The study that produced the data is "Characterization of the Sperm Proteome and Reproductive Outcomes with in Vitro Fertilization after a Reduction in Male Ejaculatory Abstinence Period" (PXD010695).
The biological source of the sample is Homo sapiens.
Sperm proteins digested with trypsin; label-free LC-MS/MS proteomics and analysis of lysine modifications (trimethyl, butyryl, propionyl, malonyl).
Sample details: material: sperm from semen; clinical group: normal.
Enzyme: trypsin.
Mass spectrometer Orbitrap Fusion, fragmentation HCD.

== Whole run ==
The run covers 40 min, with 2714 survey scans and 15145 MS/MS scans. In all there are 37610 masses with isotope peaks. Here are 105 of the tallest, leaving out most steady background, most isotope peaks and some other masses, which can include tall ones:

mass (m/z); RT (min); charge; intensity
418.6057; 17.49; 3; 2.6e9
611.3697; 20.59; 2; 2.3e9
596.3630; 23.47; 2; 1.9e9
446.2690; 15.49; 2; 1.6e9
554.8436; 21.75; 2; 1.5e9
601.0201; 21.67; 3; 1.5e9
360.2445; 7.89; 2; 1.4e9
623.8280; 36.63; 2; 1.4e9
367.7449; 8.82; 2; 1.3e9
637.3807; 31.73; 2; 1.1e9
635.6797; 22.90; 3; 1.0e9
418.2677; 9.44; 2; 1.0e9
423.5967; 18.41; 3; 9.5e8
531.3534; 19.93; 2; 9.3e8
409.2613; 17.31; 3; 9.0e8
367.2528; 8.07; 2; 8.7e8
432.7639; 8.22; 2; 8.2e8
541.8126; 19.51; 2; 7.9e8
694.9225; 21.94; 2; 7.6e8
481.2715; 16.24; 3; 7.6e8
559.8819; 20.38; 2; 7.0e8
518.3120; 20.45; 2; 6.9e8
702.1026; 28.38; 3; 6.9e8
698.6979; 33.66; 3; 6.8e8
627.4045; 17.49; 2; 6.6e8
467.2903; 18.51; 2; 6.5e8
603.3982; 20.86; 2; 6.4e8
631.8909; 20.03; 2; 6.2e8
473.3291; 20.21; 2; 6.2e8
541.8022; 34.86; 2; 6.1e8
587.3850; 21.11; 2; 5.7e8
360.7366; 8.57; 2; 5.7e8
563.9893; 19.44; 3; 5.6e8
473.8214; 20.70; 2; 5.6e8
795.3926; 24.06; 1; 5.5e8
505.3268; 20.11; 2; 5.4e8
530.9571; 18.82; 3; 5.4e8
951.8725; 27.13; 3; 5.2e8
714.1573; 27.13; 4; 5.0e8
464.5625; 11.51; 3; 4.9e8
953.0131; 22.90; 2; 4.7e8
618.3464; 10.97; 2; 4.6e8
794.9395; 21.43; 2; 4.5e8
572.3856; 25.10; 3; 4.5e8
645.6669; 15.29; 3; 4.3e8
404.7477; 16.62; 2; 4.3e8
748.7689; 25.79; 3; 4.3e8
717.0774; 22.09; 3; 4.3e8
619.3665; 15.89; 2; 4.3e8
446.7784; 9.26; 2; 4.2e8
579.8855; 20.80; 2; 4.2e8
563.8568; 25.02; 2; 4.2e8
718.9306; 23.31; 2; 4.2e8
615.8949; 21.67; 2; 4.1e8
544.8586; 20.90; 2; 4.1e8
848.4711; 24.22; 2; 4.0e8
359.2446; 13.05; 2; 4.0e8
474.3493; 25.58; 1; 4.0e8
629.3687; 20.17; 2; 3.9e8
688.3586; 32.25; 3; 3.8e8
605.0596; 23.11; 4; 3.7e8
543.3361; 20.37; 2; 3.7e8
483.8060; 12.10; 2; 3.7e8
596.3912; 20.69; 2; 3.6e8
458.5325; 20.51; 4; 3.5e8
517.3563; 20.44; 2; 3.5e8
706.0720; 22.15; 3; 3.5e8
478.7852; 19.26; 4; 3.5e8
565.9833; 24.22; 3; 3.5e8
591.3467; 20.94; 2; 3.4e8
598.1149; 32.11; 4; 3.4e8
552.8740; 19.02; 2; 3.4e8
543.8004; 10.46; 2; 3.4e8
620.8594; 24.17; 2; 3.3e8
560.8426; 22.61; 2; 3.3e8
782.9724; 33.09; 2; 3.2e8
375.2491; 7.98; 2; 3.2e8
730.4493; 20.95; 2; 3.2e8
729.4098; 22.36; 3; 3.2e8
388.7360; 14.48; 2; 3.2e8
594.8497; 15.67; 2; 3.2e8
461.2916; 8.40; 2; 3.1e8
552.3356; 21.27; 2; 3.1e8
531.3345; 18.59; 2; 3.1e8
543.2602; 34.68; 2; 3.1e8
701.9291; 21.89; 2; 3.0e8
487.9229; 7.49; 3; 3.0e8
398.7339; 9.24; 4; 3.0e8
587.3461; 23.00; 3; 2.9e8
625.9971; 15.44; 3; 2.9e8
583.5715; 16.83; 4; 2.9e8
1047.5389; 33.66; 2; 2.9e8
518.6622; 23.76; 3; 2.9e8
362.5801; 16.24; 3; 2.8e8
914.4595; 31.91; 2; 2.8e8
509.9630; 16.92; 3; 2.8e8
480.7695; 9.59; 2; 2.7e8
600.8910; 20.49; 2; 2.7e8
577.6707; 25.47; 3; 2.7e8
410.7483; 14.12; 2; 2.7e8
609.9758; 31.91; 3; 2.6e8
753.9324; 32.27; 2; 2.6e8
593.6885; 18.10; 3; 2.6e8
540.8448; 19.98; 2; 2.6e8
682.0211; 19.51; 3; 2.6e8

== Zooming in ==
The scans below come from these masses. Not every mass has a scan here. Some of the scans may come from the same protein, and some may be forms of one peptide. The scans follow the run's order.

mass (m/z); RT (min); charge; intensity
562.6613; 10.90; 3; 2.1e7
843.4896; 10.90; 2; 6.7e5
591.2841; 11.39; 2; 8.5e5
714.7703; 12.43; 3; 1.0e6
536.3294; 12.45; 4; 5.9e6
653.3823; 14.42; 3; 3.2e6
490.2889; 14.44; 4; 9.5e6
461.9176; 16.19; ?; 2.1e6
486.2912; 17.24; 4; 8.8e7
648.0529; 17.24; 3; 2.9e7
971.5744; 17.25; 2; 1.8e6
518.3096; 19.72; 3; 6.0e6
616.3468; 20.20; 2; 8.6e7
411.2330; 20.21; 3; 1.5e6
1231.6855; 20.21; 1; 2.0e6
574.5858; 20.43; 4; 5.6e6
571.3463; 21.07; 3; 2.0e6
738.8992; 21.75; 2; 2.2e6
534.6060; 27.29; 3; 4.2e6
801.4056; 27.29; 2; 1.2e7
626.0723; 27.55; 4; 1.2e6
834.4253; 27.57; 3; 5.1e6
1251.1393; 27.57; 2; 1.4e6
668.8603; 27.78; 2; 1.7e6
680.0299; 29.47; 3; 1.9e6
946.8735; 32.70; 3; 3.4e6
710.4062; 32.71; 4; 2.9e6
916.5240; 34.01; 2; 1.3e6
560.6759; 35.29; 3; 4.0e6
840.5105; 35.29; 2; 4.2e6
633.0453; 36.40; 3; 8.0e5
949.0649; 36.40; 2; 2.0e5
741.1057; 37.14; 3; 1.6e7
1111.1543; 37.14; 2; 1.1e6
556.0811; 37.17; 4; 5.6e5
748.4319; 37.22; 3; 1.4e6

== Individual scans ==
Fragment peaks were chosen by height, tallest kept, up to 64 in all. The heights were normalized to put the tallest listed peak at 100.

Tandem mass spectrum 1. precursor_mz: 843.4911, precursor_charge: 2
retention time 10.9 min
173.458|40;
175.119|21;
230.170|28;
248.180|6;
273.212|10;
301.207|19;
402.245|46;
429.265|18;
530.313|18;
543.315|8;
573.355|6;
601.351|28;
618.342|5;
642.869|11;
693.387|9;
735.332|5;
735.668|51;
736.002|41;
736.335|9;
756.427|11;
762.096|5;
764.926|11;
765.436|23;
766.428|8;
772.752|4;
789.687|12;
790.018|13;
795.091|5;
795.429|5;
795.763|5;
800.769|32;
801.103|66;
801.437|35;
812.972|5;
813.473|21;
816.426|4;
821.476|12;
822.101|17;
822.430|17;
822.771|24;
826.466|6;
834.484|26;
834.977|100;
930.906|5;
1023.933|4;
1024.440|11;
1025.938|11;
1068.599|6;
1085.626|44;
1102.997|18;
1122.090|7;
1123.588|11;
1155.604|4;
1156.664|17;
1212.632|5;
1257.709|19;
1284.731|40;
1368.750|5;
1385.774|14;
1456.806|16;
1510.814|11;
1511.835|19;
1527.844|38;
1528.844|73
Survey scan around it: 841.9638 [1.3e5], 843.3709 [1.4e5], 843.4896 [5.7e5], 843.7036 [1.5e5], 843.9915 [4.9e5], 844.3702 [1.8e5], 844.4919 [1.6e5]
Leading candidate: [TMT6plex]-AQTAPNK[TMT6plex]DVQR 0.99
Fragment matches:
- y1, 175.119
- whole tag, 230.170
- a1, 273.212
- b1, 301.207
- y3, 402.245
- b2, 429.265
- b3, 530.313
- y7^2, 543.315
- a4, 573.355
- b4, 601.351
- b8^2, 642.869
- y10^2, 693.387
- b10^2, 756.427
- precursor-H2O^2, 834.484
- precursor-NH3^2, 834.977
- y7-NH3, 1068.599
- y7, 1085.626
- y8, 1156.664
- y9, 1257.709
- b8, 1284.731
- y10-NH3, 1368.750
- y10, 1385.774

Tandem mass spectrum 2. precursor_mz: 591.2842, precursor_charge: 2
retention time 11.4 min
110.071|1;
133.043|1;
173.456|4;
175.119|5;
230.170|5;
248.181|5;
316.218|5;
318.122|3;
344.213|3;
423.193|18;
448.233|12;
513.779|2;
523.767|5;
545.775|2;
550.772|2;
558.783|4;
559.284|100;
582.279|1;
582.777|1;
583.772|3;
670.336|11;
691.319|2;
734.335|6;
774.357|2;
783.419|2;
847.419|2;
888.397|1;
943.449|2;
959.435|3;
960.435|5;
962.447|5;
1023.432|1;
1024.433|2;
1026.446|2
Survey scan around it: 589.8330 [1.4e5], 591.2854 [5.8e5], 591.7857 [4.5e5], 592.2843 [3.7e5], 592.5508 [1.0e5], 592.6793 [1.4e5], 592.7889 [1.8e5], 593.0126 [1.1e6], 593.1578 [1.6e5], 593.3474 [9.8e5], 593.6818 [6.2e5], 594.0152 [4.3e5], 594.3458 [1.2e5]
Leading candidate: [TMT6plex]-NM[Oxidation]GADLC[Carbamidomethyl]R 0.99
Fragment matches:
- immonium C(cam), 133.043
- y1, 175.119
- whole tag, 230.170
- a1, 316.218
- y2-NH3, 318.122
- b1, 344.213
- y3, 448.233
- precursor-CH4SO^2, 559.284
- precursor-H2O^2, 582.279
- precursor-H2O^2 iso1, 582.777
- b5-CH4SO, 670.336
- y6, 691.319
- b5, 734.335
- y7-CH4SO, 774.357
- b6-CH4SO, 783.419
- b6, 847.419
- b7-CH4SO, 943.449

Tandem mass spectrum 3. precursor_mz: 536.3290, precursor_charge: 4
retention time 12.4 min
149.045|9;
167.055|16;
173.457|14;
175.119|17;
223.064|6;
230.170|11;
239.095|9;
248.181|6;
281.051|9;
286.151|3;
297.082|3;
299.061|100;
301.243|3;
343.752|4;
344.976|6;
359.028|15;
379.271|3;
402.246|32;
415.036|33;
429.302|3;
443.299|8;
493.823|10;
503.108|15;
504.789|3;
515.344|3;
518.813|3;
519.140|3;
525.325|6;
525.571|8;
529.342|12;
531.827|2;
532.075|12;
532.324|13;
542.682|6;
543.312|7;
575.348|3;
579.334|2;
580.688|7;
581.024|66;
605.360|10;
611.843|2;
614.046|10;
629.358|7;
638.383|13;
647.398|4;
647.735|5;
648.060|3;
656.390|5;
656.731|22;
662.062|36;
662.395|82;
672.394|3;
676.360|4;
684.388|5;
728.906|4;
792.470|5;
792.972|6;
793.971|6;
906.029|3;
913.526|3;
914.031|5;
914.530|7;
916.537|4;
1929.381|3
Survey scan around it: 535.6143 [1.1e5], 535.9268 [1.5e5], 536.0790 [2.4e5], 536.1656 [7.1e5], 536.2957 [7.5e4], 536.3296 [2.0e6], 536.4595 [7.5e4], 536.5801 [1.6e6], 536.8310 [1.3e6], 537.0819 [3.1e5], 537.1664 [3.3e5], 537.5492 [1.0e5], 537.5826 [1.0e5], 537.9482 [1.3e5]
Relative to scan 1, the neutral mass is about 456.32 Da heavier. Shared peaks include scan 1's y1, y3 and y7^2.
Leading candidate: [TMT6plex]-VK[TMT6plex]AQTAPNK[TMT6plex]DVQR 0.99
Fragment matches:
- y1, 175.119
- whole tag, 230.170
- y2-NH3, 286.151
- a1, 301.243
- b2^2, 343.752
- b3^2, 379.271
- y3, 402.246
- b4^2, 443.299
- b5^2, 493.823
- b6^2, 529.342
- precursor-H2O^4, 531.827
- precursor-NH3^4, 532.075
- precursor-NH3^4 iso1, 532.324
- b9^3, 542.682
- y7^2, 543.312
- b10^3, 581.024
- y12^3, 605.360
- b11^3, 614.046
- y9^2, 629.358
- b12^3, 656.731
- y10-H2O^2, 684.388
- y11^2, 728.906

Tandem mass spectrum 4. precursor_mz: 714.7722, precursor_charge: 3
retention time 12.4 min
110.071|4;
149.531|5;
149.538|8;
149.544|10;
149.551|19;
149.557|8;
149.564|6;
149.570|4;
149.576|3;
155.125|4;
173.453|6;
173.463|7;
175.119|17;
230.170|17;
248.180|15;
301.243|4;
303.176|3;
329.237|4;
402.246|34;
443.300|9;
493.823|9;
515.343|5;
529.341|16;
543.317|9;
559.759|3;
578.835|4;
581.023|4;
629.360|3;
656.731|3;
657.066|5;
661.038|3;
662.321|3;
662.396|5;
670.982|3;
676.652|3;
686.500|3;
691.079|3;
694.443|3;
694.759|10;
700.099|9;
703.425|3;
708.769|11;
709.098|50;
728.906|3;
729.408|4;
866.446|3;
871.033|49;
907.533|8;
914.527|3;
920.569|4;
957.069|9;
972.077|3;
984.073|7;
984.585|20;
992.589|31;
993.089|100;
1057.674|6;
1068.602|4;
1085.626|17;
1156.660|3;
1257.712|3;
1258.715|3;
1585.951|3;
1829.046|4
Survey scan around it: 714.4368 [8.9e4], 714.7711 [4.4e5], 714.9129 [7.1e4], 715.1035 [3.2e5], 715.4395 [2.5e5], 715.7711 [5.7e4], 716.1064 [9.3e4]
The same neutral mass as scan 3, in a different charge state and at about the same time. Recurring here: scan 3's b4^2, b5^2, b6^2, y1, y3, y7^2, y9^2 and y11^2.
Leading candidate: [TMT6plex]-VK[TMT6plex]AQTAPNK[TMT6plex]DVQR 0.99
Fragment matches:
- y1, 175.119
- whole tag, 230.170
- a1, 301.243
- y2, 303.176
- b1, 329.237
- y3, 402.246
- b4^2, 443.300
- b5^2, 493.823
- b6^2, 529.341
- y7^2, 543.317
- y8^2, 578.835
- y9^2, 629.360
- b2, 686.500
- precursor-H2O^3, 708.769
- precursor-NH3^3, 709.098
- y11^2, 728.906
- y11^2 iso1, 729.408
- b10^2, 871.033
- y12^2, 907.533
- b11^2, 920.569
- b6, 1057.674
- y7-NH3, 1068.602
- y7, 1085.626
- y8, 1156.660
- y9, 1257.712
- y9 iso1, 1258.715

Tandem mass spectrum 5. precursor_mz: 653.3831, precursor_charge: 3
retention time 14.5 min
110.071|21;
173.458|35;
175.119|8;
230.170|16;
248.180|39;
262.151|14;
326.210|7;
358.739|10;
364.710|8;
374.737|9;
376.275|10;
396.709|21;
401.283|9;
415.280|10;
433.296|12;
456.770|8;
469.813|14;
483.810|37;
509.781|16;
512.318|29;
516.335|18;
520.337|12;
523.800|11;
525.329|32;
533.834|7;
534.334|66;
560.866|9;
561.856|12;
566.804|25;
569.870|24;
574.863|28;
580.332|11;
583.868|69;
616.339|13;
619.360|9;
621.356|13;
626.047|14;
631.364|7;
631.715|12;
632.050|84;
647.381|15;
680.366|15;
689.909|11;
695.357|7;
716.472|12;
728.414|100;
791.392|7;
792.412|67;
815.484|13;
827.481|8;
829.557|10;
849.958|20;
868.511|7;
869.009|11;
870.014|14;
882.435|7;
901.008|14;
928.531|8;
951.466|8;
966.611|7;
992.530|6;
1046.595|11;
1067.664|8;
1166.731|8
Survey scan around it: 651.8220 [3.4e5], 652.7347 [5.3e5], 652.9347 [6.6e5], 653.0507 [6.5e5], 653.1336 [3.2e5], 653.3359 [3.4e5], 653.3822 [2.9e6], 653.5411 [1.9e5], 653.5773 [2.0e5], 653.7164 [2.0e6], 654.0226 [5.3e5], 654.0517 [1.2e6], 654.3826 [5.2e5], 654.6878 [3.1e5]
Leading candidate: [TMT6plex]-K[TMT6plex]EIHTVPDM[Oxidation]GK[TMT6plex] 0.99
Fragment matches:
- immonium H, 110.071
- whole tag, 230.170
- b2^2, 358.739
- y5-CH4SO^2, 364.710
- y1, 376.275
- y5^2, 396.709
- b3^2, 415.280
- y2, 433.296
- b4^2, 483.810
- y3-CH4SO, 516.335
- b5-H2O^2, 525.329
- b5^2, 534.334
- b6-H2O^2, 574.863
- y3, 580.332
- b6^2, 583.868
- y4-CH4SO, 631.364
- precursor-CH4SO^3, 632.050
- precursor-H2O^3, 647.381
- b8^2, 689.909
- y4, 695.357
- b2, 716.472
- y5-CH4SO, 728.414
- y5, 792.412
- y6-CH4SO, 827.481
- b3, 829.557
- y7-CH4SO, 928.531
- b4, 966.611
- y7, 992.530
- b5, 1067.664
- b6, 1166.731

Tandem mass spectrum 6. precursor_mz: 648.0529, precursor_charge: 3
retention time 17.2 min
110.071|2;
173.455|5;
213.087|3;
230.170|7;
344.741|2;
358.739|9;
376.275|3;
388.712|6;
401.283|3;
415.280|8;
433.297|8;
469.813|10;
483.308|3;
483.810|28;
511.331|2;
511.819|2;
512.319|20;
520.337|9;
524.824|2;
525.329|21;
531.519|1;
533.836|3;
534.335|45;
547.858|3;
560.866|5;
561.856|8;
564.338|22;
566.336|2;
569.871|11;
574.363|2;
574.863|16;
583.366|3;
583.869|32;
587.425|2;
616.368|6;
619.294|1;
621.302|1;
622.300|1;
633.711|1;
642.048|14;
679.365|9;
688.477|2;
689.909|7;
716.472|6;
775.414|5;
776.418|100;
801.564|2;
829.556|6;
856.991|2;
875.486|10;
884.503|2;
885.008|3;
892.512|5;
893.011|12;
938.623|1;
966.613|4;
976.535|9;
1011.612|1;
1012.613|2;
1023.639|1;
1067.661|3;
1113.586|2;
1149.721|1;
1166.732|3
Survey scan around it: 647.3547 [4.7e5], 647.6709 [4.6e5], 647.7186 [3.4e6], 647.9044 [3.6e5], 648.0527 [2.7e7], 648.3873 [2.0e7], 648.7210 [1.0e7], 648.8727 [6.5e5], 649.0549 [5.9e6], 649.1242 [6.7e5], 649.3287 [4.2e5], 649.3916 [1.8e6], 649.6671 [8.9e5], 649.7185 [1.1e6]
Against scan 5, this peptide measures about 15.99 Da lighter. Shared peaks include that scan's b4^2, b5, b5^2, b6, b6^2, b8^2, y1 and y2. Moved by the same mass, divided by the ion's charge: that scan's y3 to 564.338, y4 to 679.365, y5 to 776.418, y5^2 to 388.712, y7 to 976.535.
Leading candidate: [TMT6plex]-K[TMT6plex]EIHTVPDMGK[TMT6plex] 0.99
Fragment matches:
- immonium H, 110.071
- int PD, 213.087
- whole tag, 230.170
- b2^2, 358.739
- y1, 376.275
- y5^2, 388.712
- b3^2, 415.280
- y2, 433.297
- b4^2, 483.810
- b5-H2O^2, 525.329
- b5^2, 534.335
- y3, 564.338
- b6-H2O^2, 574.863
- b6^2, 583.869
- b1, 587.425
- precursor-H2O^3, 642.048
- y4, 679.365
- a2, 688.477
- b8^2, 689.909
- b2, 716.472
- y5, 776.418
- a3, 801.564
- b3, 829.556
- y6, 875.486
- a4, 938.623
- b4, 966.613
- y7, 976.535
- b5, 1067.661
- y8, 1113.586
- b6, 1166.732

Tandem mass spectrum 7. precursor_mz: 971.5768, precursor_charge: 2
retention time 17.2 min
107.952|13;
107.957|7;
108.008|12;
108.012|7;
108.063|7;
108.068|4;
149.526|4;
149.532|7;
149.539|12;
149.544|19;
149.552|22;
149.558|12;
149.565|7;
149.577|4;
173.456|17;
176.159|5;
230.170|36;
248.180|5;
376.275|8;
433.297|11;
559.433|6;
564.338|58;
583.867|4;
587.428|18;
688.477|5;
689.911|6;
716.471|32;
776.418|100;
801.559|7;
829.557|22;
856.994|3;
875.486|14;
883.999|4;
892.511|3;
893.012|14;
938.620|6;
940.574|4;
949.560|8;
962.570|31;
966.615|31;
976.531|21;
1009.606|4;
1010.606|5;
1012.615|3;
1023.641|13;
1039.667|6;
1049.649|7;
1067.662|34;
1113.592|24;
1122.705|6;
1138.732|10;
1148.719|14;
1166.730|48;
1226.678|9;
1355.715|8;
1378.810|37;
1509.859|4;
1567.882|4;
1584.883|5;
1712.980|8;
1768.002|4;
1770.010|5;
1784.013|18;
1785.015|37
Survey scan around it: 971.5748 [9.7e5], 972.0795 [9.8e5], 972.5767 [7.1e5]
The same neutral mass as scan 6, at another charge and at about the same time. The peaks in common include that scan's b8^2, y1, y2, y3, y5, y6, y7 and y8.
Leading candidate: [TMT6plex]-K[TMT6plex]EIHTVPDMGK[TMT6plex] 0.99
Fragment matches:
- whole tag, 230.170
- y1, 376.275
- y2, 433.297
- a1, 559.433
- y3, 564.338
- b6^2, 583.867
- b1, 587.428
- a2, 688.477
- b8^2, 689.911
- b2, 716.471
- y5, 776.418
- a3, 801.559
- b3, 829.557
- y6, 875.486
- a4, 938.620
- precursor-H2O^2, 962.570
- b4, 966.615
- y7, 976.531
- a5, 1039.667
- b5-H2O, 1049.649
- b5, 1067.662
- y8, 1113.592
- a6, 1138.732
- b6-H2O, 1148.719
- b6, 1166.730
- y9, 1226.678
- y10, 1355.715
- b8, 1378.810
- b9, 1509.859

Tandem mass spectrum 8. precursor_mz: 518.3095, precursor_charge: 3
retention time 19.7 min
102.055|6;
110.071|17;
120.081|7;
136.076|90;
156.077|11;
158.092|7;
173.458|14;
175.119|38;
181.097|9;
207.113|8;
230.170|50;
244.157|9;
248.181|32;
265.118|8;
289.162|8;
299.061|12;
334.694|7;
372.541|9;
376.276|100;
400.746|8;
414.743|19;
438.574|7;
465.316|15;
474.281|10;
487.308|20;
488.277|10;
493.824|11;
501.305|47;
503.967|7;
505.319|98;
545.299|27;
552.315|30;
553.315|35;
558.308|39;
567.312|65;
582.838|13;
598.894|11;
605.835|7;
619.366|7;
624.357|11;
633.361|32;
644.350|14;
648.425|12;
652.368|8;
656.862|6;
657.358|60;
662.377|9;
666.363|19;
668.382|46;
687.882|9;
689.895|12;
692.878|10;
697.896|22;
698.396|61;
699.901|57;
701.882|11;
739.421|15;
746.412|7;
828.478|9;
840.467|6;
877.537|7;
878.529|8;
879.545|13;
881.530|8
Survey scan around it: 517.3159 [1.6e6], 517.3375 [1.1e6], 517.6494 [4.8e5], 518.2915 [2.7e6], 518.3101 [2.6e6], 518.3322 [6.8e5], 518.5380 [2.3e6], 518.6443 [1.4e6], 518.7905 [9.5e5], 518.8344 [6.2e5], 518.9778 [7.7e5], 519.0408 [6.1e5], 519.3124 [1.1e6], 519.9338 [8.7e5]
Leading candidate: [TMT6plex]-LEK[TMT6plex]GDYTIR 0.95
Fragment matches:
- immonium E, 102.055
- immonium Y, 136.076
- y1-NH3, 158.092
- y1, 175.119
- whole tag, 230.170
- b5^2, 501.305
- y4, 552.315
- b6^2, 582.838
- y8^2, 605.835
- b7-H2O^2, 624.357
- b7^2, 633.361

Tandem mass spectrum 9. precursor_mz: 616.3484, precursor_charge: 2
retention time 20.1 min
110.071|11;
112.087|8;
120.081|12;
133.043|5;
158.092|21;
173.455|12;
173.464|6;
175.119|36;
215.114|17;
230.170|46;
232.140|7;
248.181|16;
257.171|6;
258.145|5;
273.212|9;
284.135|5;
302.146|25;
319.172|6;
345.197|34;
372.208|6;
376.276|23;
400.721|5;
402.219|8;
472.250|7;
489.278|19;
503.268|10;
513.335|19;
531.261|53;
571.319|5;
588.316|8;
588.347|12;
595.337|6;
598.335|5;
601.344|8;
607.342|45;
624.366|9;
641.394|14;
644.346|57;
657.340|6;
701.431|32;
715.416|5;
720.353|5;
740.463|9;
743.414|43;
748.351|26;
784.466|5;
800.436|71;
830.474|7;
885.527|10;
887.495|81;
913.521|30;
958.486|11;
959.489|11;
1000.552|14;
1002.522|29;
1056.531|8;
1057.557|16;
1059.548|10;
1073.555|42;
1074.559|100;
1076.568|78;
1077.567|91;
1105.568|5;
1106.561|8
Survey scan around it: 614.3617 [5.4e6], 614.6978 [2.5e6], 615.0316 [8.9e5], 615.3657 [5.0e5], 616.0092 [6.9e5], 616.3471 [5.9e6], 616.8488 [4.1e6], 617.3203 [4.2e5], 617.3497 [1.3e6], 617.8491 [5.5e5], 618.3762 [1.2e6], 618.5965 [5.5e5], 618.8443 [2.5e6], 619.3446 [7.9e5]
Leading candidate: [TMT6plex]-DGEIVGLSGR 0.99
Fragment matches:
- immonium R-NH3, 112.087
- y1-NH3, 158.092
- y1, 175.119
- y2-NH3, 215.114
- whole tag, 230.170
- y2, 232.140
- int GLS, 258.145
- y3-NH3, 302.146
- y3, 319.172
- b1, 345.197
- b2, 402.219
- y5-NH3, 472.250
- y5, 489.278
- a3, 503.268
- b3, 531.261
- y6-NH3, 571.319
- y6, 588.347
- precursor-H2O^2, 607.342
- b4, 644.346
- y7, 701.431
- a5, 715.416
- b5, 743.414
- b6, 800.436
- y8, 830.474
- a7, 885.527
- y9, 887.495
- b7, 913.521
- b8, 1000.552

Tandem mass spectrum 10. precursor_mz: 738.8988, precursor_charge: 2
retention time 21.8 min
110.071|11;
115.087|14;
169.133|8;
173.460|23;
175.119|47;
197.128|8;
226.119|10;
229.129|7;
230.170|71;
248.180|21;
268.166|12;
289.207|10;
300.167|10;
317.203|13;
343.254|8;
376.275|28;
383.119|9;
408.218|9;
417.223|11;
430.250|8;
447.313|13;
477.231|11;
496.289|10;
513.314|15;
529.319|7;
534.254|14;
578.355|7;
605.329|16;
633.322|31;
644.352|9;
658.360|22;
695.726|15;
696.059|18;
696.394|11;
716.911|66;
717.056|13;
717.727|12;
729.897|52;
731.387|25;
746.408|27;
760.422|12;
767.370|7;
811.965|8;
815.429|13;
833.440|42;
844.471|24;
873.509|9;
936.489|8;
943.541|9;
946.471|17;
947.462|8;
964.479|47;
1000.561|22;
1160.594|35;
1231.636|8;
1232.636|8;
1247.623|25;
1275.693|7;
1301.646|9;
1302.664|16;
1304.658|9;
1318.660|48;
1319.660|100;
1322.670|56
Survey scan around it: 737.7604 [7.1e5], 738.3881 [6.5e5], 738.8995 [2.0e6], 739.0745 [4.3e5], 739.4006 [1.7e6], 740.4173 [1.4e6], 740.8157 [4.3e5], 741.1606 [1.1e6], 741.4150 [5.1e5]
Leading candidate: [TMT6plex]-SC[Carbamidomethyl]GVISMPVAAR 0.99
Fragment matches:
- int PV-CO, 169.133
- y1, 175.119
- int PV, 197.128
- y2-NH3, 229.129
- whole tag, 230.170
- int PVA, 268.166
- a1, 289.207
- y3-NH3, 300.167
- b1, 317.203
- b2, 477.231
- y5-NH3, 496.289
- y5, 513.314
- b3, 534.254
- a4, 605.329
- b4, 633.322
- y6, 644.352
- precursor-H2O^2, 729.897
- y7, 731.387
- b5, 746.408
- b6-H2O, 815.429
- b6, 833.440
- y8, 844.471
- a7, 936.489
- y9, 943.541
- b7-H2O, 946.471
- b7, 964.479
- y10, 1000.561
- b9, 1160.594
- b10, 1231.636
- b10 iso1, 1232.636
- b11, 1302.664

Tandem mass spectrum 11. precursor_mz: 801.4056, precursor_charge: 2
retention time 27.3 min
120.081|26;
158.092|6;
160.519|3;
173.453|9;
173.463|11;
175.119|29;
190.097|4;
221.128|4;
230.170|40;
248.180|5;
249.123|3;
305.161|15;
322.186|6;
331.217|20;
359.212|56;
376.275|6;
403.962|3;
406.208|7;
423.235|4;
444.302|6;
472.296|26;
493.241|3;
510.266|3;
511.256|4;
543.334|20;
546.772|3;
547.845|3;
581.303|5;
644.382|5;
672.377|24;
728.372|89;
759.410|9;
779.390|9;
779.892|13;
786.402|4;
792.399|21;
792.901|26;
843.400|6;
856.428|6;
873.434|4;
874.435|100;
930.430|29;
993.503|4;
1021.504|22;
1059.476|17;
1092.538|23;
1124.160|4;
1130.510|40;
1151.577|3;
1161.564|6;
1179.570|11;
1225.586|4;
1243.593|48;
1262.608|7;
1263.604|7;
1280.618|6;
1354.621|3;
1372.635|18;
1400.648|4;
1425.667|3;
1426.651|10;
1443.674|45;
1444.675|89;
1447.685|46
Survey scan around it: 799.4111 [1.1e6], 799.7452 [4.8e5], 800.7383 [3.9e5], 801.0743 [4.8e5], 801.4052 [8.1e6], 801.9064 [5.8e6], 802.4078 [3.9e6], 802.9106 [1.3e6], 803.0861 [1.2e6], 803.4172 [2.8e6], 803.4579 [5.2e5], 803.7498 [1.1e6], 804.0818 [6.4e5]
Leading candidate: [TMT6plex]-ELAESDFASTFR 0.99
Fragment matches:
- immonium F, 120.081
- y1-NH3, 158.092
- y1, 175.119
- int TF-CO, 221.128
- whole tag, 230.170
- int TF, 249.123
- y2-NH3, 305.161
- y2, 322.186
- a1, 331.217
- b1, 359.212
- y3-NH3, 406.208
- y3, 423.235
- a2, 444.302
- b2, 472.296
- y4-NH3, 493.241
- y4, 510.266
- b3, 543.334
- y5, 581.303
- a4, 644.382
- b4, 672.377
- y6, 728.372
- b5, 759.410
- precursor-H2O^2, 792.399
- precursor-H2O^2 iso1, 792.901
- y7, 843.400
- b6-H2O, 856.428
- b6, 874.435
- y8, 930.430
- a7, 993.503
- b7, 1021.504
- y9, 1059.476
- b8, 1092.538
- y10, 1130.510
- a9, 1151.577
- b9-H2O, 1161.564
- b9, 1179.570
- y11-H2O, 1225.586
- y11, 1243.593
- b10-H2O, 1262.608
- b10-H2O iso1, 1263.604
- b10, 1280.618

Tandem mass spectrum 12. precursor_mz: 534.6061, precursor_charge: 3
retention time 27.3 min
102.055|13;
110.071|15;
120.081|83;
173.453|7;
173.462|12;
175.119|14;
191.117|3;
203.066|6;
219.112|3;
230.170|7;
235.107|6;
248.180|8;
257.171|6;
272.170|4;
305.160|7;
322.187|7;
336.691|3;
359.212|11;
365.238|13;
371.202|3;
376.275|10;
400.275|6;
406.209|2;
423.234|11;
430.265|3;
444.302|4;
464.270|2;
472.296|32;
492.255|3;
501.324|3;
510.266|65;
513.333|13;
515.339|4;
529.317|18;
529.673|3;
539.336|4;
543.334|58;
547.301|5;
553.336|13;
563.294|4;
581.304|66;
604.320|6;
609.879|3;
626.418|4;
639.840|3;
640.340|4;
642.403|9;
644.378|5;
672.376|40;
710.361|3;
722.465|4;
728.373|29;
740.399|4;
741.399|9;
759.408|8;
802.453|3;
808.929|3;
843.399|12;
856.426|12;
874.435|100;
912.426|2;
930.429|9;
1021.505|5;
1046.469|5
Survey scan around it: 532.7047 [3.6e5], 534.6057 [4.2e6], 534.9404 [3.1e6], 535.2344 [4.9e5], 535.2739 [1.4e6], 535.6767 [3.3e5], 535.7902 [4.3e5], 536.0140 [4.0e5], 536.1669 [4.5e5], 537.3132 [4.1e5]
The same neutral mass as scan 11, in a different charge state and at about the same time. The peaks in common include that scan's y1, y2, y3, y4, y5, y6, y7 and y8.
Leading candidate: [TMT6plex]-ELAESDFASTFR 0.99
Fragment matches:
- immonium E, 102.055
- immonium F, 120.081
- y1, 175.119
- int FA-CO, 191.117
- int SD, 203.066
- int FA, 219.112
- whole tag, 230.170
- y2-NH3, 305.160
- y2, 322.187
- b1, 359.212
- y3-NH3, 406.209
- y3, 423.234
- a2, 444.302
- b2, 472.296
- y4-H2O, 492.255
- y4, 510.266
- a3, 515.339
- b3, 543.334
- y5-H2O, 563.294
- y5, 581.304
- a4, 644.378
- b4, 672.376
- y6-H2O, 710.361
- y6, 728.373
- b5-H2O, 741.399
- b5, 759.408
- y7, 843.399
- b6-H2O, 856.426
- b6, 874.435
- y8-H2O, 912.426
- y8, 930.429
- b7, 1021.505

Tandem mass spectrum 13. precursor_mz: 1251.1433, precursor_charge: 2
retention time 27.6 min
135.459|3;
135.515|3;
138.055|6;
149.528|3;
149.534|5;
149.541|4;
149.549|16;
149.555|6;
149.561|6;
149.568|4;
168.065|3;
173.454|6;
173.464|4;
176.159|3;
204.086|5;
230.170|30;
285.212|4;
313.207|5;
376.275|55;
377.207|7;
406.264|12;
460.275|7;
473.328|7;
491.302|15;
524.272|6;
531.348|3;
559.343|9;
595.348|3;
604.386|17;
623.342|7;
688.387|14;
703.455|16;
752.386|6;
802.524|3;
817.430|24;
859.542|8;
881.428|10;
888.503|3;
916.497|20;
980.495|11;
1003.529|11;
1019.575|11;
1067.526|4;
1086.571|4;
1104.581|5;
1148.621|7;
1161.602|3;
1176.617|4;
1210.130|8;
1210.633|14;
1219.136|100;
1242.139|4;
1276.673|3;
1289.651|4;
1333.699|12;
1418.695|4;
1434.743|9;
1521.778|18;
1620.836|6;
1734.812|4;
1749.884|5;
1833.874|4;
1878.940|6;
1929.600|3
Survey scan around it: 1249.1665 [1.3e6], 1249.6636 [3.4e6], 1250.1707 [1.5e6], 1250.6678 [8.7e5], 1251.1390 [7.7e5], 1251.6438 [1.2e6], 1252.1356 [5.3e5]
Leading candidate: [TMT6plex]-M[Oxidation]FVEEVSTGQEC[Carbamidomethyl]GVVLDK[TMT6plex] 0.99
Fragment matches:
- whole tag, 230.170
- y1, 376.275
- b1, 377.207
- b2-CH4SO, 460.275
- y2, 491.302
- b2, 524.272
- b3-CH4SO, 559.343
- a3, 595.348
- y3, 604.386
- b3, 623.342
- b4-CH4SO, 688.387
- y4, 703.455
- b4, 752.386
- y5, 802.524
- b5-CH4SO, 817.430
- y6, 859.542
- b5, 881.428
- b6-CH4SO, 916.497
- b6, 980.495
- b7-CH4SO, 1003.529
- y7, 1019.575
- b7, 1067.526
- b8-CH4SO, 1104.581
- y8, 1148.621
- b9-CH4SO, 1161.602
- precursor-CH4SO^2, 1219.136
- precursor-H2O^2, 1242.139
- y9, 1276.673
- b10-CH4SO, 1289.651
- y10, 1333.699
- b11-CH4SO, 1418.695
- y11, 1434.743
- y12, 1521.778
- y13, 1620.836
- b14-CH4SO, 1734.812
- y14, 1749.884
- y15, 1878.940

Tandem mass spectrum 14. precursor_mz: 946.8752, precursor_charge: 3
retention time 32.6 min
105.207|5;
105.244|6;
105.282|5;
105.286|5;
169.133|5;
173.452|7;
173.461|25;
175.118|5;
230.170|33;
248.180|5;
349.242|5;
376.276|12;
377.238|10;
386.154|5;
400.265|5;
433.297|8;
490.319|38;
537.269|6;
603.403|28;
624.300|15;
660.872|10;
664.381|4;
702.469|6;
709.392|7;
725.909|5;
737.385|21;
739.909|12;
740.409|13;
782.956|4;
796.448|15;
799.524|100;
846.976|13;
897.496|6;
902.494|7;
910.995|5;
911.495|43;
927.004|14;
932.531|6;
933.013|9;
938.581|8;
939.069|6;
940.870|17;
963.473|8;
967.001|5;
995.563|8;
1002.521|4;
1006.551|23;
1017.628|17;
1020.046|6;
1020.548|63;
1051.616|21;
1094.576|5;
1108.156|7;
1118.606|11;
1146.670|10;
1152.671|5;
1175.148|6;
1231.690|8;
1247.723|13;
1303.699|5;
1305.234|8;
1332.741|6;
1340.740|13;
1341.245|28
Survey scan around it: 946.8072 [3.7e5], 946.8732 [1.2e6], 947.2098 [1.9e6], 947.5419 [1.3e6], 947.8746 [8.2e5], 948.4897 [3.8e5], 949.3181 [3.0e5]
Leading candidate: [TMT6plex]-FC[Carbamidomethyl]SLPEK[TMT6plex]GTLTEAFPVLGGK[TMT6plex] 0.99
Fragment matches:
- whole tag, 230.170
- a1, 349.242
- y1, 376.276
- b1, 377.238
- y6^2, 400.265
- y2, 433.297
- y3, 490.319
- b2, 537.269
- y4, 603.403
- b3, 624.300
- b7^2, 660.872
- y5, 702.469
- a4, 709.392
- b4, 737.385
- b9^2, 739.909
- b9^2 iso1, 740.409
- b10^2, 796.448
- y6, 799.524
- b11^2, 846.976
- b12-H2O^2, 902.494
- b12^2, 911.495
- precursor-H2O^3, 940.870
- b6, 963.473
- y8, 1017.628
- b14^2, 1020.548
- y16^2, 1051.616
- y17^2, 1108.156
- b16^2, 1118.606
- y9, 1146.670
- b17^2, 1175.148
- y19^2, 1231.690
- y10, 1247.723
- b7-NH3, 1303.699

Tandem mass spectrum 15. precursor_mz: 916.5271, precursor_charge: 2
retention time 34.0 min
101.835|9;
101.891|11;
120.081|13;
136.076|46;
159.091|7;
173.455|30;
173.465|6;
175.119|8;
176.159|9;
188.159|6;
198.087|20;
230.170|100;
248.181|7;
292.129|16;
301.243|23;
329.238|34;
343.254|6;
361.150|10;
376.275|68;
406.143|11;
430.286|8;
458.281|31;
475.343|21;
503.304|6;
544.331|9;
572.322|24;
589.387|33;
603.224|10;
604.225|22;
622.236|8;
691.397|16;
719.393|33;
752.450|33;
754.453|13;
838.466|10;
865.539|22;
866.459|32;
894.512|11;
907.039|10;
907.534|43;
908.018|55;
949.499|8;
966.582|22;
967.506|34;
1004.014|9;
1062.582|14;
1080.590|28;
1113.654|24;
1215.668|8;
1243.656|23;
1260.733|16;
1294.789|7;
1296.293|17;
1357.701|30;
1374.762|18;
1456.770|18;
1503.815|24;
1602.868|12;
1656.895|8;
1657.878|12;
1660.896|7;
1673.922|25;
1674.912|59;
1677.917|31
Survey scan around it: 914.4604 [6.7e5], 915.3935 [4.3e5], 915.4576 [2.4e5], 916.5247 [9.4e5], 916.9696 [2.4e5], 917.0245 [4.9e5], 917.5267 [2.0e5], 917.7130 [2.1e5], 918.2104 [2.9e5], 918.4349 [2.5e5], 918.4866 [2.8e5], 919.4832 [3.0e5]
Leading candidate: [TMT6plex]-VENFFTLYNVK[TMT6plex] 0.99
Fragment matches:
- immonium F, 120.081
- immonium Y, 136.076
- whole tag, 230.170
- a1, 301.243
- b1, 329.238
- y1, 376.275
- a2, 430.286
- b2, 458.281
- y2, 475.343
- a3, 544.331
- b3, 572.322
- y3, 589.387
- a4, 691.397
- b4, 719.393
- y4, 752.450
- a5, 838.466
- y5, 865.539
- b5, 866.459
- precursor-NH3^2, 908.018
- b6-H2O, 949.499
- y6, 966.582
- b6, 967.506
- b7-H2O, 1062.582
- b7, 1080.590
- y7, 1113.654
- a8, 1215.668
- b8, 1243.656
- b9, 1357.701
- y9, 1374.762
- b10, 1456.770
- y10, 1503.815

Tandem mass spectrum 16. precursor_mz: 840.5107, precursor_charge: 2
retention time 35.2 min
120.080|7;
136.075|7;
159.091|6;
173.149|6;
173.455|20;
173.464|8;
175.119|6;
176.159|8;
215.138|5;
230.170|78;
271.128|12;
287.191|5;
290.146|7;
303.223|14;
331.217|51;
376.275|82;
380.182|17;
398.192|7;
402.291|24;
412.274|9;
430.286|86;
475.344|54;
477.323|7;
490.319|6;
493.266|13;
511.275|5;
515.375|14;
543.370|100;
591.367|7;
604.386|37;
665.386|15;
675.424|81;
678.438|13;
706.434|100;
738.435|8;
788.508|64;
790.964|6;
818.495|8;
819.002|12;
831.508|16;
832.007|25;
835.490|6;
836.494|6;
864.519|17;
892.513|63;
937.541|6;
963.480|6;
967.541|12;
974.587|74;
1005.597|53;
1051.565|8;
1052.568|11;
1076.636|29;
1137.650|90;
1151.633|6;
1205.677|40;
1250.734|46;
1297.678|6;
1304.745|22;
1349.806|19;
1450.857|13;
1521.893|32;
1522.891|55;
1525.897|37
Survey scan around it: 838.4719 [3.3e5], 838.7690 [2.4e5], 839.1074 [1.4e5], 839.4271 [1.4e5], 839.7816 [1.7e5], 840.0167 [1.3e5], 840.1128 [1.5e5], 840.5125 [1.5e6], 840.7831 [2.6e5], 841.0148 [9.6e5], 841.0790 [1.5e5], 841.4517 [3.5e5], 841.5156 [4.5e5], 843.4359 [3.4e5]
Leading candidate: [TMT6plex]-TVIYWLAEVK[TMT6plex] 0.99
Fragment matches:
- immonium Y, 136.075
- immonium W, 159.091
- whole tag, 230.170
- a1, 303.223
- b1, 331.217
- y1, 376.275
- a2, 402.291
- b2-H2O, 412.274
- b2, 430.286
- y2, 475.344
- a3, 515.375
- b3, 543.370
- y3, 604.386
- y4, 675.424
- a4, 678.438
- b4, 706.434
- y5, 788.508
- precursor-H2O^2, 831.508
- precursor-H2O^2 iso1, 832.007
- a5, 864.519
- b5, 892.513
- y6, 974.587
- b6, 1005.597
- b7, 1076.636
- y7, 1137.650
- b8, 1205.677
- y8, 1250.734
- b9, 1304.745
- y9, 1349.806

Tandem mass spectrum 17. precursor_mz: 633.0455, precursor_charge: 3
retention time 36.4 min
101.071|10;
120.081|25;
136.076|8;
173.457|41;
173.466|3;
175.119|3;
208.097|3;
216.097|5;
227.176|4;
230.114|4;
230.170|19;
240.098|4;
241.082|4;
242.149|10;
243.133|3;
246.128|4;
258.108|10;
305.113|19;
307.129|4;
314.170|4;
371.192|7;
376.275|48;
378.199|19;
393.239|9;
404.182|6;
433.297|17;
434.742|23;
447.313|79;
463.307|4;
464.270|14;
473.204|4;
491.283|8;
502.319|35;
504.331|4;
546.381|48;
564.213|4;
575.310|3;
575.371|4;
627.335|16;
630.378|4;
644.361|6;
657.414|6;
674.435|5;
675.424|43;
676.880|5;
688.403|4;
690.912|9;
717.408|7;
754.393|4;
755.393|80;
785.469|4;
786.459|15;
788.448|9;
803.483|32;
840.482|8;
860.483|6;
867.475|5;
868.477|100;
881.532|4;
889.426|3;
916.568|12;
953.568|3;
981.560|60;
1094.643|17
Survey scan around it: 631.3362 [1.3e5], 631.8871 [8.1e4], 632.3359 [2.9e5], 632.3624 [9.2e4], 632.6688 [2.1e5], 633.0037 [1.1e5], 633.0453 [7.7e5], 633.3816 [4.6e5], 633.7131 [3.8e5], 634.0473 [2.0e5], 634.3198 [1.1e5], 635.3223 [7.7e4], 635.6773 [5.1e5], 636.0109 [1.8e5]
Leading candidate: [TMT6plex]-SFYQLLLQEVAK[TMT6plex] 0.99
Fragment matches:
- immonium Q, 101.071
- immonium F, 120.081
- immonium Y, 136.076
- int LL, 227.176
- int QE-CO, 230.114
- whole tag, 230.170
- int QE-H2O, 240.098
- int QL, 242.149
- int QE, 258.108
- int LQE, 371.192
- y1, 376.275
- y5-H2O^2, 393.239
- y2, 447.313
- b2, 464.270
- y3, 546.381
- b3, 627.335
- y4-H2O, 657.414
- y4, 675.424
- b4, 755.393
- y5-H2O, 785.469
- y5-NH3, 786.459
- y5, 803.483
- a5, 840.482
- b5, 868.477
- y6, 916.568
- a6, 953.568
- b6, 981.560
- b7, 1094.643

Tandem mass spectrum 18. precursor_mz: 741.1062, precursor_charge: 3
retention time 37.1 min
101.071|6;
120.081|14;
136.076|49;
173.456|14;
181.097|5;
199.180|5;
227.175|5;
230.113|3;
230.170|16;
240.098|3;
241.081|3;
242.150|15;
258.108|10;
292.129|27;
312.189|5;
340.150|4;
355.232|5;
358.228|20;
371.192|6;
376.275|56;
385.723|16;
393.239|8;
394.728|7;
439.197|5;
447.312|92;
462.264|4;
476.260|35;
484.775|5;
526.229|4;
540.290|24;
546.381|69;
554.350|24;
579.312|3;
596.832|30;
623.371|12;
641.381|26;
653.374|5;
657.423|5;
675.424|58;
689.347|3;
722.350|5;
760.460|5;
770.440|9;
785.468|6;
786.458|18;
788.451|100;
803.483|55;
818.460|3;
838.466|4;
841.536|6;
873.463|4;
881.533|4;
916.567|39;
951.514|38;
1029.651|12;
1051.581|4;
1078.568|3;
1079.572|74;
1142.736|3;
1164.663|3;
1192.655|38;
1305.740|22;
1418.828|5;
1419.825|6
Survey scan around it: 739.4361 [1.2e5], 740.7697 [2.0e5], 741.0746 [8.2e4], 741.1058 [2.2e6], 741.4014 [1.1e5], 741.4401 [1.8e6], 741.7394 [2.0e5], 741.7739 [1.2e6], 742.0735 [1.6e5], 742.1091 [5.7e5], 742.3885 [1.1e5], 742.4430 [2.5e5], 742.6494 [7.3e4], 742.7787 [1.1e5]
Compared with scan 17, the neutral mass is about 324.18 Da heavier. The peaks in common include scan 17's y1, y2, y3, y4, y5 and y6. Shifted by that mass: that scan's b2 to 788.451 (b5 here), b3 to 951.514 (b6 here), b4 to 1079.572 (b7 here), b5 to 1192.655 (b8 here), b6 to 1305.740 (b9 here).
Leading candidate: [TMT6plex]-QPVSFYQLLLQEVAK[TMT6plex] 0.99
Fragment matches:
- immonium Q, 101.071
- immonium F, 120.081
- immonium Y, 136.076
- int LL-CO, 199.180
- int LL, 227.175
- int QE-CO, 230.113
- whole tag, 230.170
- int QE-H2O, 240.098
- int QL, 242.150
- int QE, 258.108
- int YQ, 292.129
- int QLL, 355.232
- b1, 358.228
- int LQE, 371.192
- y1, 376.275
- y5-H2O^2, 393.239
- int FYQ, 439.197
- y2, 447.312
- int SFYQ, 526.229
- y3, 546.381
- b3, 554.350
- b4-H2O, 623.371
- b4, 641.381
- y4, 675.424
- int PVSFYQ, 722.350
- a5, 760.460
- b5-H2O, 770.440
- y5-H2O, 785.468
- y5-NH3, 786.458
- b5, 788.451
- y5, 803.483
- y6, 916.567
- b6, 951.514
- y7, 1029.651
- a7, 1051.581
- b7, 1079.572
- y8, 1142.736
- a8, 1164.663
- b8, 1192.655
- b9, 1305.740
- b10, 1418.828
- b10 iso1, 1419.825

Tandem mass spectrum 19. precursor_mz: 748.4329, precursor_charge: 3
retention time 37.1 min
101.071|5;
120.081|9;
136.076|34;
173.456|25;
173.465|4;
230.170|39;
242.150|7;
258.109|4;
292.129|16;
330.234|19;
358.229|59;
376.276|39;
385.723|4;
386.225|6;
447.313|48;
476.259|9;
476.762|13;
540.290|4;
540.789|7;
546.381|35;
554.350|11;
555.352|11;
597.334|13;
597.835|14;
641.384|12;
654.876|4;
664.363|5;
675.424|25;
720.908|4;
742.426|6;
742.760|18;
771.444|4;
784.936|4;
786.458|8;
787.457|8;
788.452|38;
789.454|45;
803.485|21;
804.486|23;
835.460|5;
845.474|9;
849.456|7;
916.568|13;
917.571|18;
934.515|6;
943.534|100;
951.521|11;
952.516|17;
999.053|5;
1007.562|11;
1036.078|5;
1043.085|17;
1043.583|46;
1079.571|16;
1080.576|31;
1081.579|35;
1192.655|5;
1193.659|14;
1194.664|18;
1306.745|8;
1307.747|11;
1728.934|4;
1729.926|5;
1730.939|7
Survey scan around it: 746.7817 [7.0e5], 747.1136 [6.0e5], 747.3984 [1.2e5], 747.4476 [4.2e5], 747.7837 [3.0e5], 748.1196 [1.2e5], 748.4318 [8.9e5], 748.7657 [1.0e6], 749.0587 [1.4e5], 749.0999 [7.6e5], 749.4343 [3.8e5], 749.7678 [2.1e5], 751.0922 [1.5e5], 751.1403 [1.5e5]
Leading candidate: no confident match

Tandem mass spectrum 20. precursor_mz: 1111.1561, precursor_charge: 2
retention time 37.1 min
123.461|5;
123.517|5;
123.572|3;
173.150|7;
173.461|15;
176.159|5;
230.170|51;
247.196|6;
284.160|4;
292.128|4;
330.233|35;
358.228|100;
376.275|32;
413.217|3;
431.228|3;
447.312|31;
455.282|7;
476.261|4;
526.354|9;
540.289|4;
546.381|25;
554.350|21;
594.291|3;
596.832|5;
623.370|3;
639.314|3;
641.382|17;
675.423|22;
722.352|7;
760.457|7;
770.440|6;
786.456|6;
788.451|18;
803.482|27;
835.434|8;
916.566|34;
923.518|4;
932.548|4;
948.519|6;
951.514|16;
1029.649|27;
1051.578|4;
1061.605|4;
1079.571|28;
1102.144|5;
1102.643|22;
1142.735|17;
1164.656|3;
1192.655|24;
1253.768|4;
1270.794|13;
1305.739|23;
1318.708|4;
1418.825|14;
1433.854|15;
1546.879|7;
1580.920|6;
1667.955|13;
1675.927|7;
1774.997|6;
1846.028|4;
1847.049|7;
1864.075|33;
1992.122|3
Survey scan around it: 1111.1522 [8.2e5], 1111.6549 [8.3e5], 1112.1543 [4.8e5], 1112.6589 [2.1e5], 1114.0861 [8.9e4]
Same neutral mass as scan 18, in a different charge state and at about the same time. The peaks in common include that scan's y1, y2, y3, y4, y5, y6, y7 and y8.
Leading candidate: [TMT6plex]-QPVSFYQLLLQEVAK[TMT6plex] 0.99
Fragment matches:
- whole tag, 230.170
- int PVS, 284.160
- int YQ, 292.128
- a1, 330.233
- b1, 358.228
- y1, 376.275
- int PVSF, 431.228
- y2, 447.312
- b2, 455.282
- a3, 526.354
- y3, 546.381
- b3, 554.350
- int PVSFY, 594.291
- b4-H2O, 623.370
- b4, 641.382
- y4, 675.423
- int PVSFYQ, 722.352
- a5, 760.457
- b5-H2O, 770.440
- y5-NH3, 786.456
- b5, 788.451
- y5, 803.482
- y6, 916.566
- a6, 923.518
- y14^2, 932.548
- b6, 951.514
- y7, 1029.649
- a7, 1051.578
- b7, 1079.571
- precursor-H2O^2, 1102.144
- precursor-NH3^2, 1102.643
- y8, 1142.735
- a8, 1164.656
- b8, 1192.655
- y9-NH3, 1253.768
- y9, 1270.794
- b9, 1305.739
- b10, 1418.825
- y10, 1433.854
- b11, 1546.879
- y11, 1580.920
- y12, 1667.955
- b12, 1675.927
- b13, 1774.997
- b14, 1846.028
- y14-NH3, 1847.049
- y14, 1864.075

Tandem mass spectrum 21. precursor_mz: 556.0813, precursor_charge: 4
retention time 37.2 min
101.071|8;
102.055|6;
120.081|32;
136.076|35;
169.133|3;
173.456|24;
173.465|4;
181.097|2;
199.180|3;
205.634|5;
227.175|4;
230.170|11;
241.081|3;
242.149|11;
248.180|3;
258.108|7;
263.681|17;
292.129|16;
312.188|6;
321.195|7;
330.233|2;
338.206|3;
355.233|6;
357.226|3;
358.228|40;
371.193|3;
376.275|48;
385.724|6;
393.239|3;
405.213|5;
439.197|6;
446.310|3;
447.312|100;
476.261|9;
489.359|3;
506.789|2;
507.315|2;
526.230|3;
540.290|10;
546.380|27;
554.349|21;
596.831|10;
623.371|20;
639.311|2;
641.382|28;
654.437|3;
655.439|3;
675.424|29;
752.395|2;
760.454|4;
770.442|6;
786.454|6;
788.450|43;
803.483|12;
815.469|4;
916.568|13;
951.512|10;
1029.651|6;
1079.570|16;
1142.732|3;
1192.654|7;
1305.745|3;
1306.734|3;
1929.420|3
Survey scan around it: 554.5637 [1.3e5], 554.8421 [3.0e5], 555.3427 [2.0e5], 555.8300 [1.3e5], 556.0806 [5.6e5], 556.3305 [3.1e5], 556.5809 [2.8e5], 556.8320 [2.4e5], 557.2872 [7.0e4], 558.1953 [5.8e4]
The same neutral mass as scan 18, in a different charge state and at about the same time. The peaks in common include that scan's y1, y2, y3, y4, y5, y6, y7 and y8.
Leading candidate: [TMT6plex]-QPVSFYQLLLQEVAK[TMT6plex] 0.99
Fragment matches:
- immonium Q, 101.071
- immonium E, 102.055
- immonium F, 120.081
- immonium Y, 136.076
- int LL-CO, 199.180
- int LL, 227.175
- whole tag, 230.170
- int QL, 242.149
- int QE, 258.108
- int YQ, 292.129
- a1, 330.233
- int QLL, 355.233
- b1, 358.228
- int LQE, 371.193
- y1, 376.275
- y5-H2O^2, 393.239
- int YQL, 405.213
- int FYQ, 439.197
- y2, 447.312
- int SFYQ, 526.230
- y3, 546.380
- b3, 554.349
- b4-H2O, 623.371
- b4, 641.382
- y4, 675.424
- a5, 760.454
- b5-H2O, 770.442
- y5-NH3, 786.454
- b5, 788.450
- y5, 803.483
- y6, 916.568
- b6, 951.512
- y7, 1029.651
- b7, 1079.570
- y8, 1142.732
- b8, 1192.654
- b9, 1305.745

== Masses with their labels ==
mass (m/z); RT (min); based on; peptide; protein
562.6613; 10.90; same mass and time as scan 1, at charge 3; [TMT6plex]-AQTAPNK[TMT6plex]DVQR; AARS1
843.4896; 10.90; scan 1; [TMT6plex]-AQTAPNK[TMT6plex]DVQR; AARS1
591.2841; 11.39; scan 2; [TMT6plex]-NM[Oxidation]GADLC[Carbamidomethyl]R; PLOD1
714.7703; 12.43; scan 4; [TMT6plex]-VK[TMT6plex]AQTAPNK[TMT6plex]DVQR; AARS1
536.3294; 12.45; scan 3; [TMT6plex]-VK[TMT6plex]AQTAPNK[TMT6plex]DVQR; AARS1
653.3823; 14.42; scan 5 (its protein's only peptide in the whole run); [TMT6plex]-K[TMT6plex]EIHTVPDM[Oxidation]GK[TMT6plex]; PTPA (rests on one peptide)
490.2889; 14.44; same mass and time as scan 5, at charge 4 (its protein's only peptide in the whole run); [TMT6plex]-K[TMT6plex]EIHTVPDM[Oxidation]GK[TMT6plex]; PTPA (rests on one peptide)
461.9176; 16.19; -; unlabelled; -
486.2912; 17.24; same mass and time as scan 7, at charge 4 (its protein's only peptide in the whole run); [TMT6plex]-K[TMT6plex]EIHTVPDMGK[TMT6plex]; PTPA (rests on one peptide)
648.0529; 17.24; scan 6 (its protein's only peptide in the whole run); [TMT6plex]-K[TMT6plex]EIHTVPDMGK[TMT6plex]; PTPA (rests on one peptide)
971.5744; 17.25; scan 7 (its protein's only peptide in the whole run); [TMT6plex]-K[TMT6plex]EIHTVPDMGK[TMT6plex]; PTPA (rests on one peptide)
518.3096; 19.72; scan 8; [TMT6plex]-LEK[TMT6plex]GDYTIR; TPP2
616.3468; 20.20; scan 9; [TMT6plex]-DGEIVGLSGR; TPP2
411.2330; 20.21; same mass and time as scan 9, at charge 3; [TMT6plex]-DGEIVGLSGR; TPP2
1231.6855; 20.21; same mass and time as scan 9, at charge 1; [TMT6plex]-DGEIVGLSGR; TPP2
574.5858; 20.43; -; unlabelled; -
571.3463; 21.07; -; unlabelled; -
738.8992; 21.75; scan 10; [TMT6plex]-SC[Carbamidomethyl]GVISMPVAAR; TRAPPC10
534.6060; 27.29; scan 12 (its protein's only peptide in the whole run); [TMT6plex]-ELAESDFASTFR; COPS7A (rests on one peptide)
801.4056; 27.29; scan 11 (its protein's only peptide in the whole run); [TMT6plex]-ELAESDFASTFR; COPS7A (rests on one peptide)
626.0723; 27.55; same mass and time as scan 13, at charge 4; [TMT6plex]-M[Oxidation]FVEEVSTGQEC[Carbamidomethyl]GVVLDK[TMT6plex]; AARS1
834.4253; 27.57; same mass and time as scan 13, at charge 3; [TMT6plex]-M[Oxidation]FVEEVSTGQEC[Carbamidomethyl]GVVLDK[TMT6plex]; AARS1
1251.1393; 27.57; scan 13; [TMT6plex]-M[Oxidation]FVEEVSTGQEC[Carbamidomethyl]GVVLDK[TMT6plex]; AARS1
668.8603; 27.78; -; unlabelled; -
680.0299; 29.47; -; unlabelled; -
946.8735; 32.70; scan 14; [TMT6plex]-FC[Carbamidomethyl]SLPEK[TMT6plex]GTLTEAFPVLGGK[TMT6plex]; TPP2
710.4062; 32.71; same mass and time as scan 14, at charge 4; [TMT6plex]-FC[Carbamidomethyl]SLPEK[TMT6plex]GTLTEAFPVLGGK[TMT6plex]; TPP2
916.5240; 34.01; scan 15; [TMT6plex]-VENFFTLYNVK[TMT6plex]; TRAPPC10
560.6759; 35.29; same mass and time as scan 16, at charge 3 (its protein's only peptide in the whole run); [TMT6plex]-TVIYWLAEVK[TMT6plex]; NUDT2 (rests on one peptide)
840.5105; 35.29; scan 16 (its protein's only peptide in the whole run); [TMT6plex]-TVIYWLAEVK[TMT6plex]; NUDT2 (rests on one peptide)
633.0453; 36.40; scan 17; [TMT6plex]-SFYQLLLQEVAK[TMT6plex]; FNDC8
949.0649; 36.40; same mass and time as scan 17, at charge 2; [TMT6plex]-SFYQLLLQEVAK[TMT6plex]; FNDC8
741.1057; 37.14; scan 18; [TMT6plex]-QPVSFYQLLLQEVAK[TMT6plex]; FNDC8
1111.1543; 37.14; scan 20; [TMT6plex]-QPVSFYQLLLQEVAK[TMT6plex]; FNDC8
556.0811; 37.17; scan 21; [TMT6plex]-QPVSFYQLLLQEVAK[TMT6plex]; FNDC8
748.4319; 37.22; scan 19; unlabelled; -

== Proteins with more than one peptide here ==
- Scans 1, 3, 4 and 13: 3 peptides of Alanine--tRNA ligase, cytoplasmic (AARS1, P49588). These scans cover residues 514-531 and 781-793 of its 968 residues.
- Scans 8, 9 and 14: 3 peptides of Tripeptidyl-peptidase 2 (TPP2, P29144). These scans cover residues 86-95, 709-728 and 881-889 of its 1249 residues.
- Scans 10 and 15: 2 peptides of Trafficking protein particle complex subunit 10 (TRAPPC10, P48553). These scans cover residues 1052-1062 and 1129-1140 of its 1259 residues.
- Scans 17, 18, 20 and 21: 2 peptides of Fibronectin type III domain-containing protein 8 (FNDC8, Q8TC99). These scans cover residues 205-219 of its 324 residues.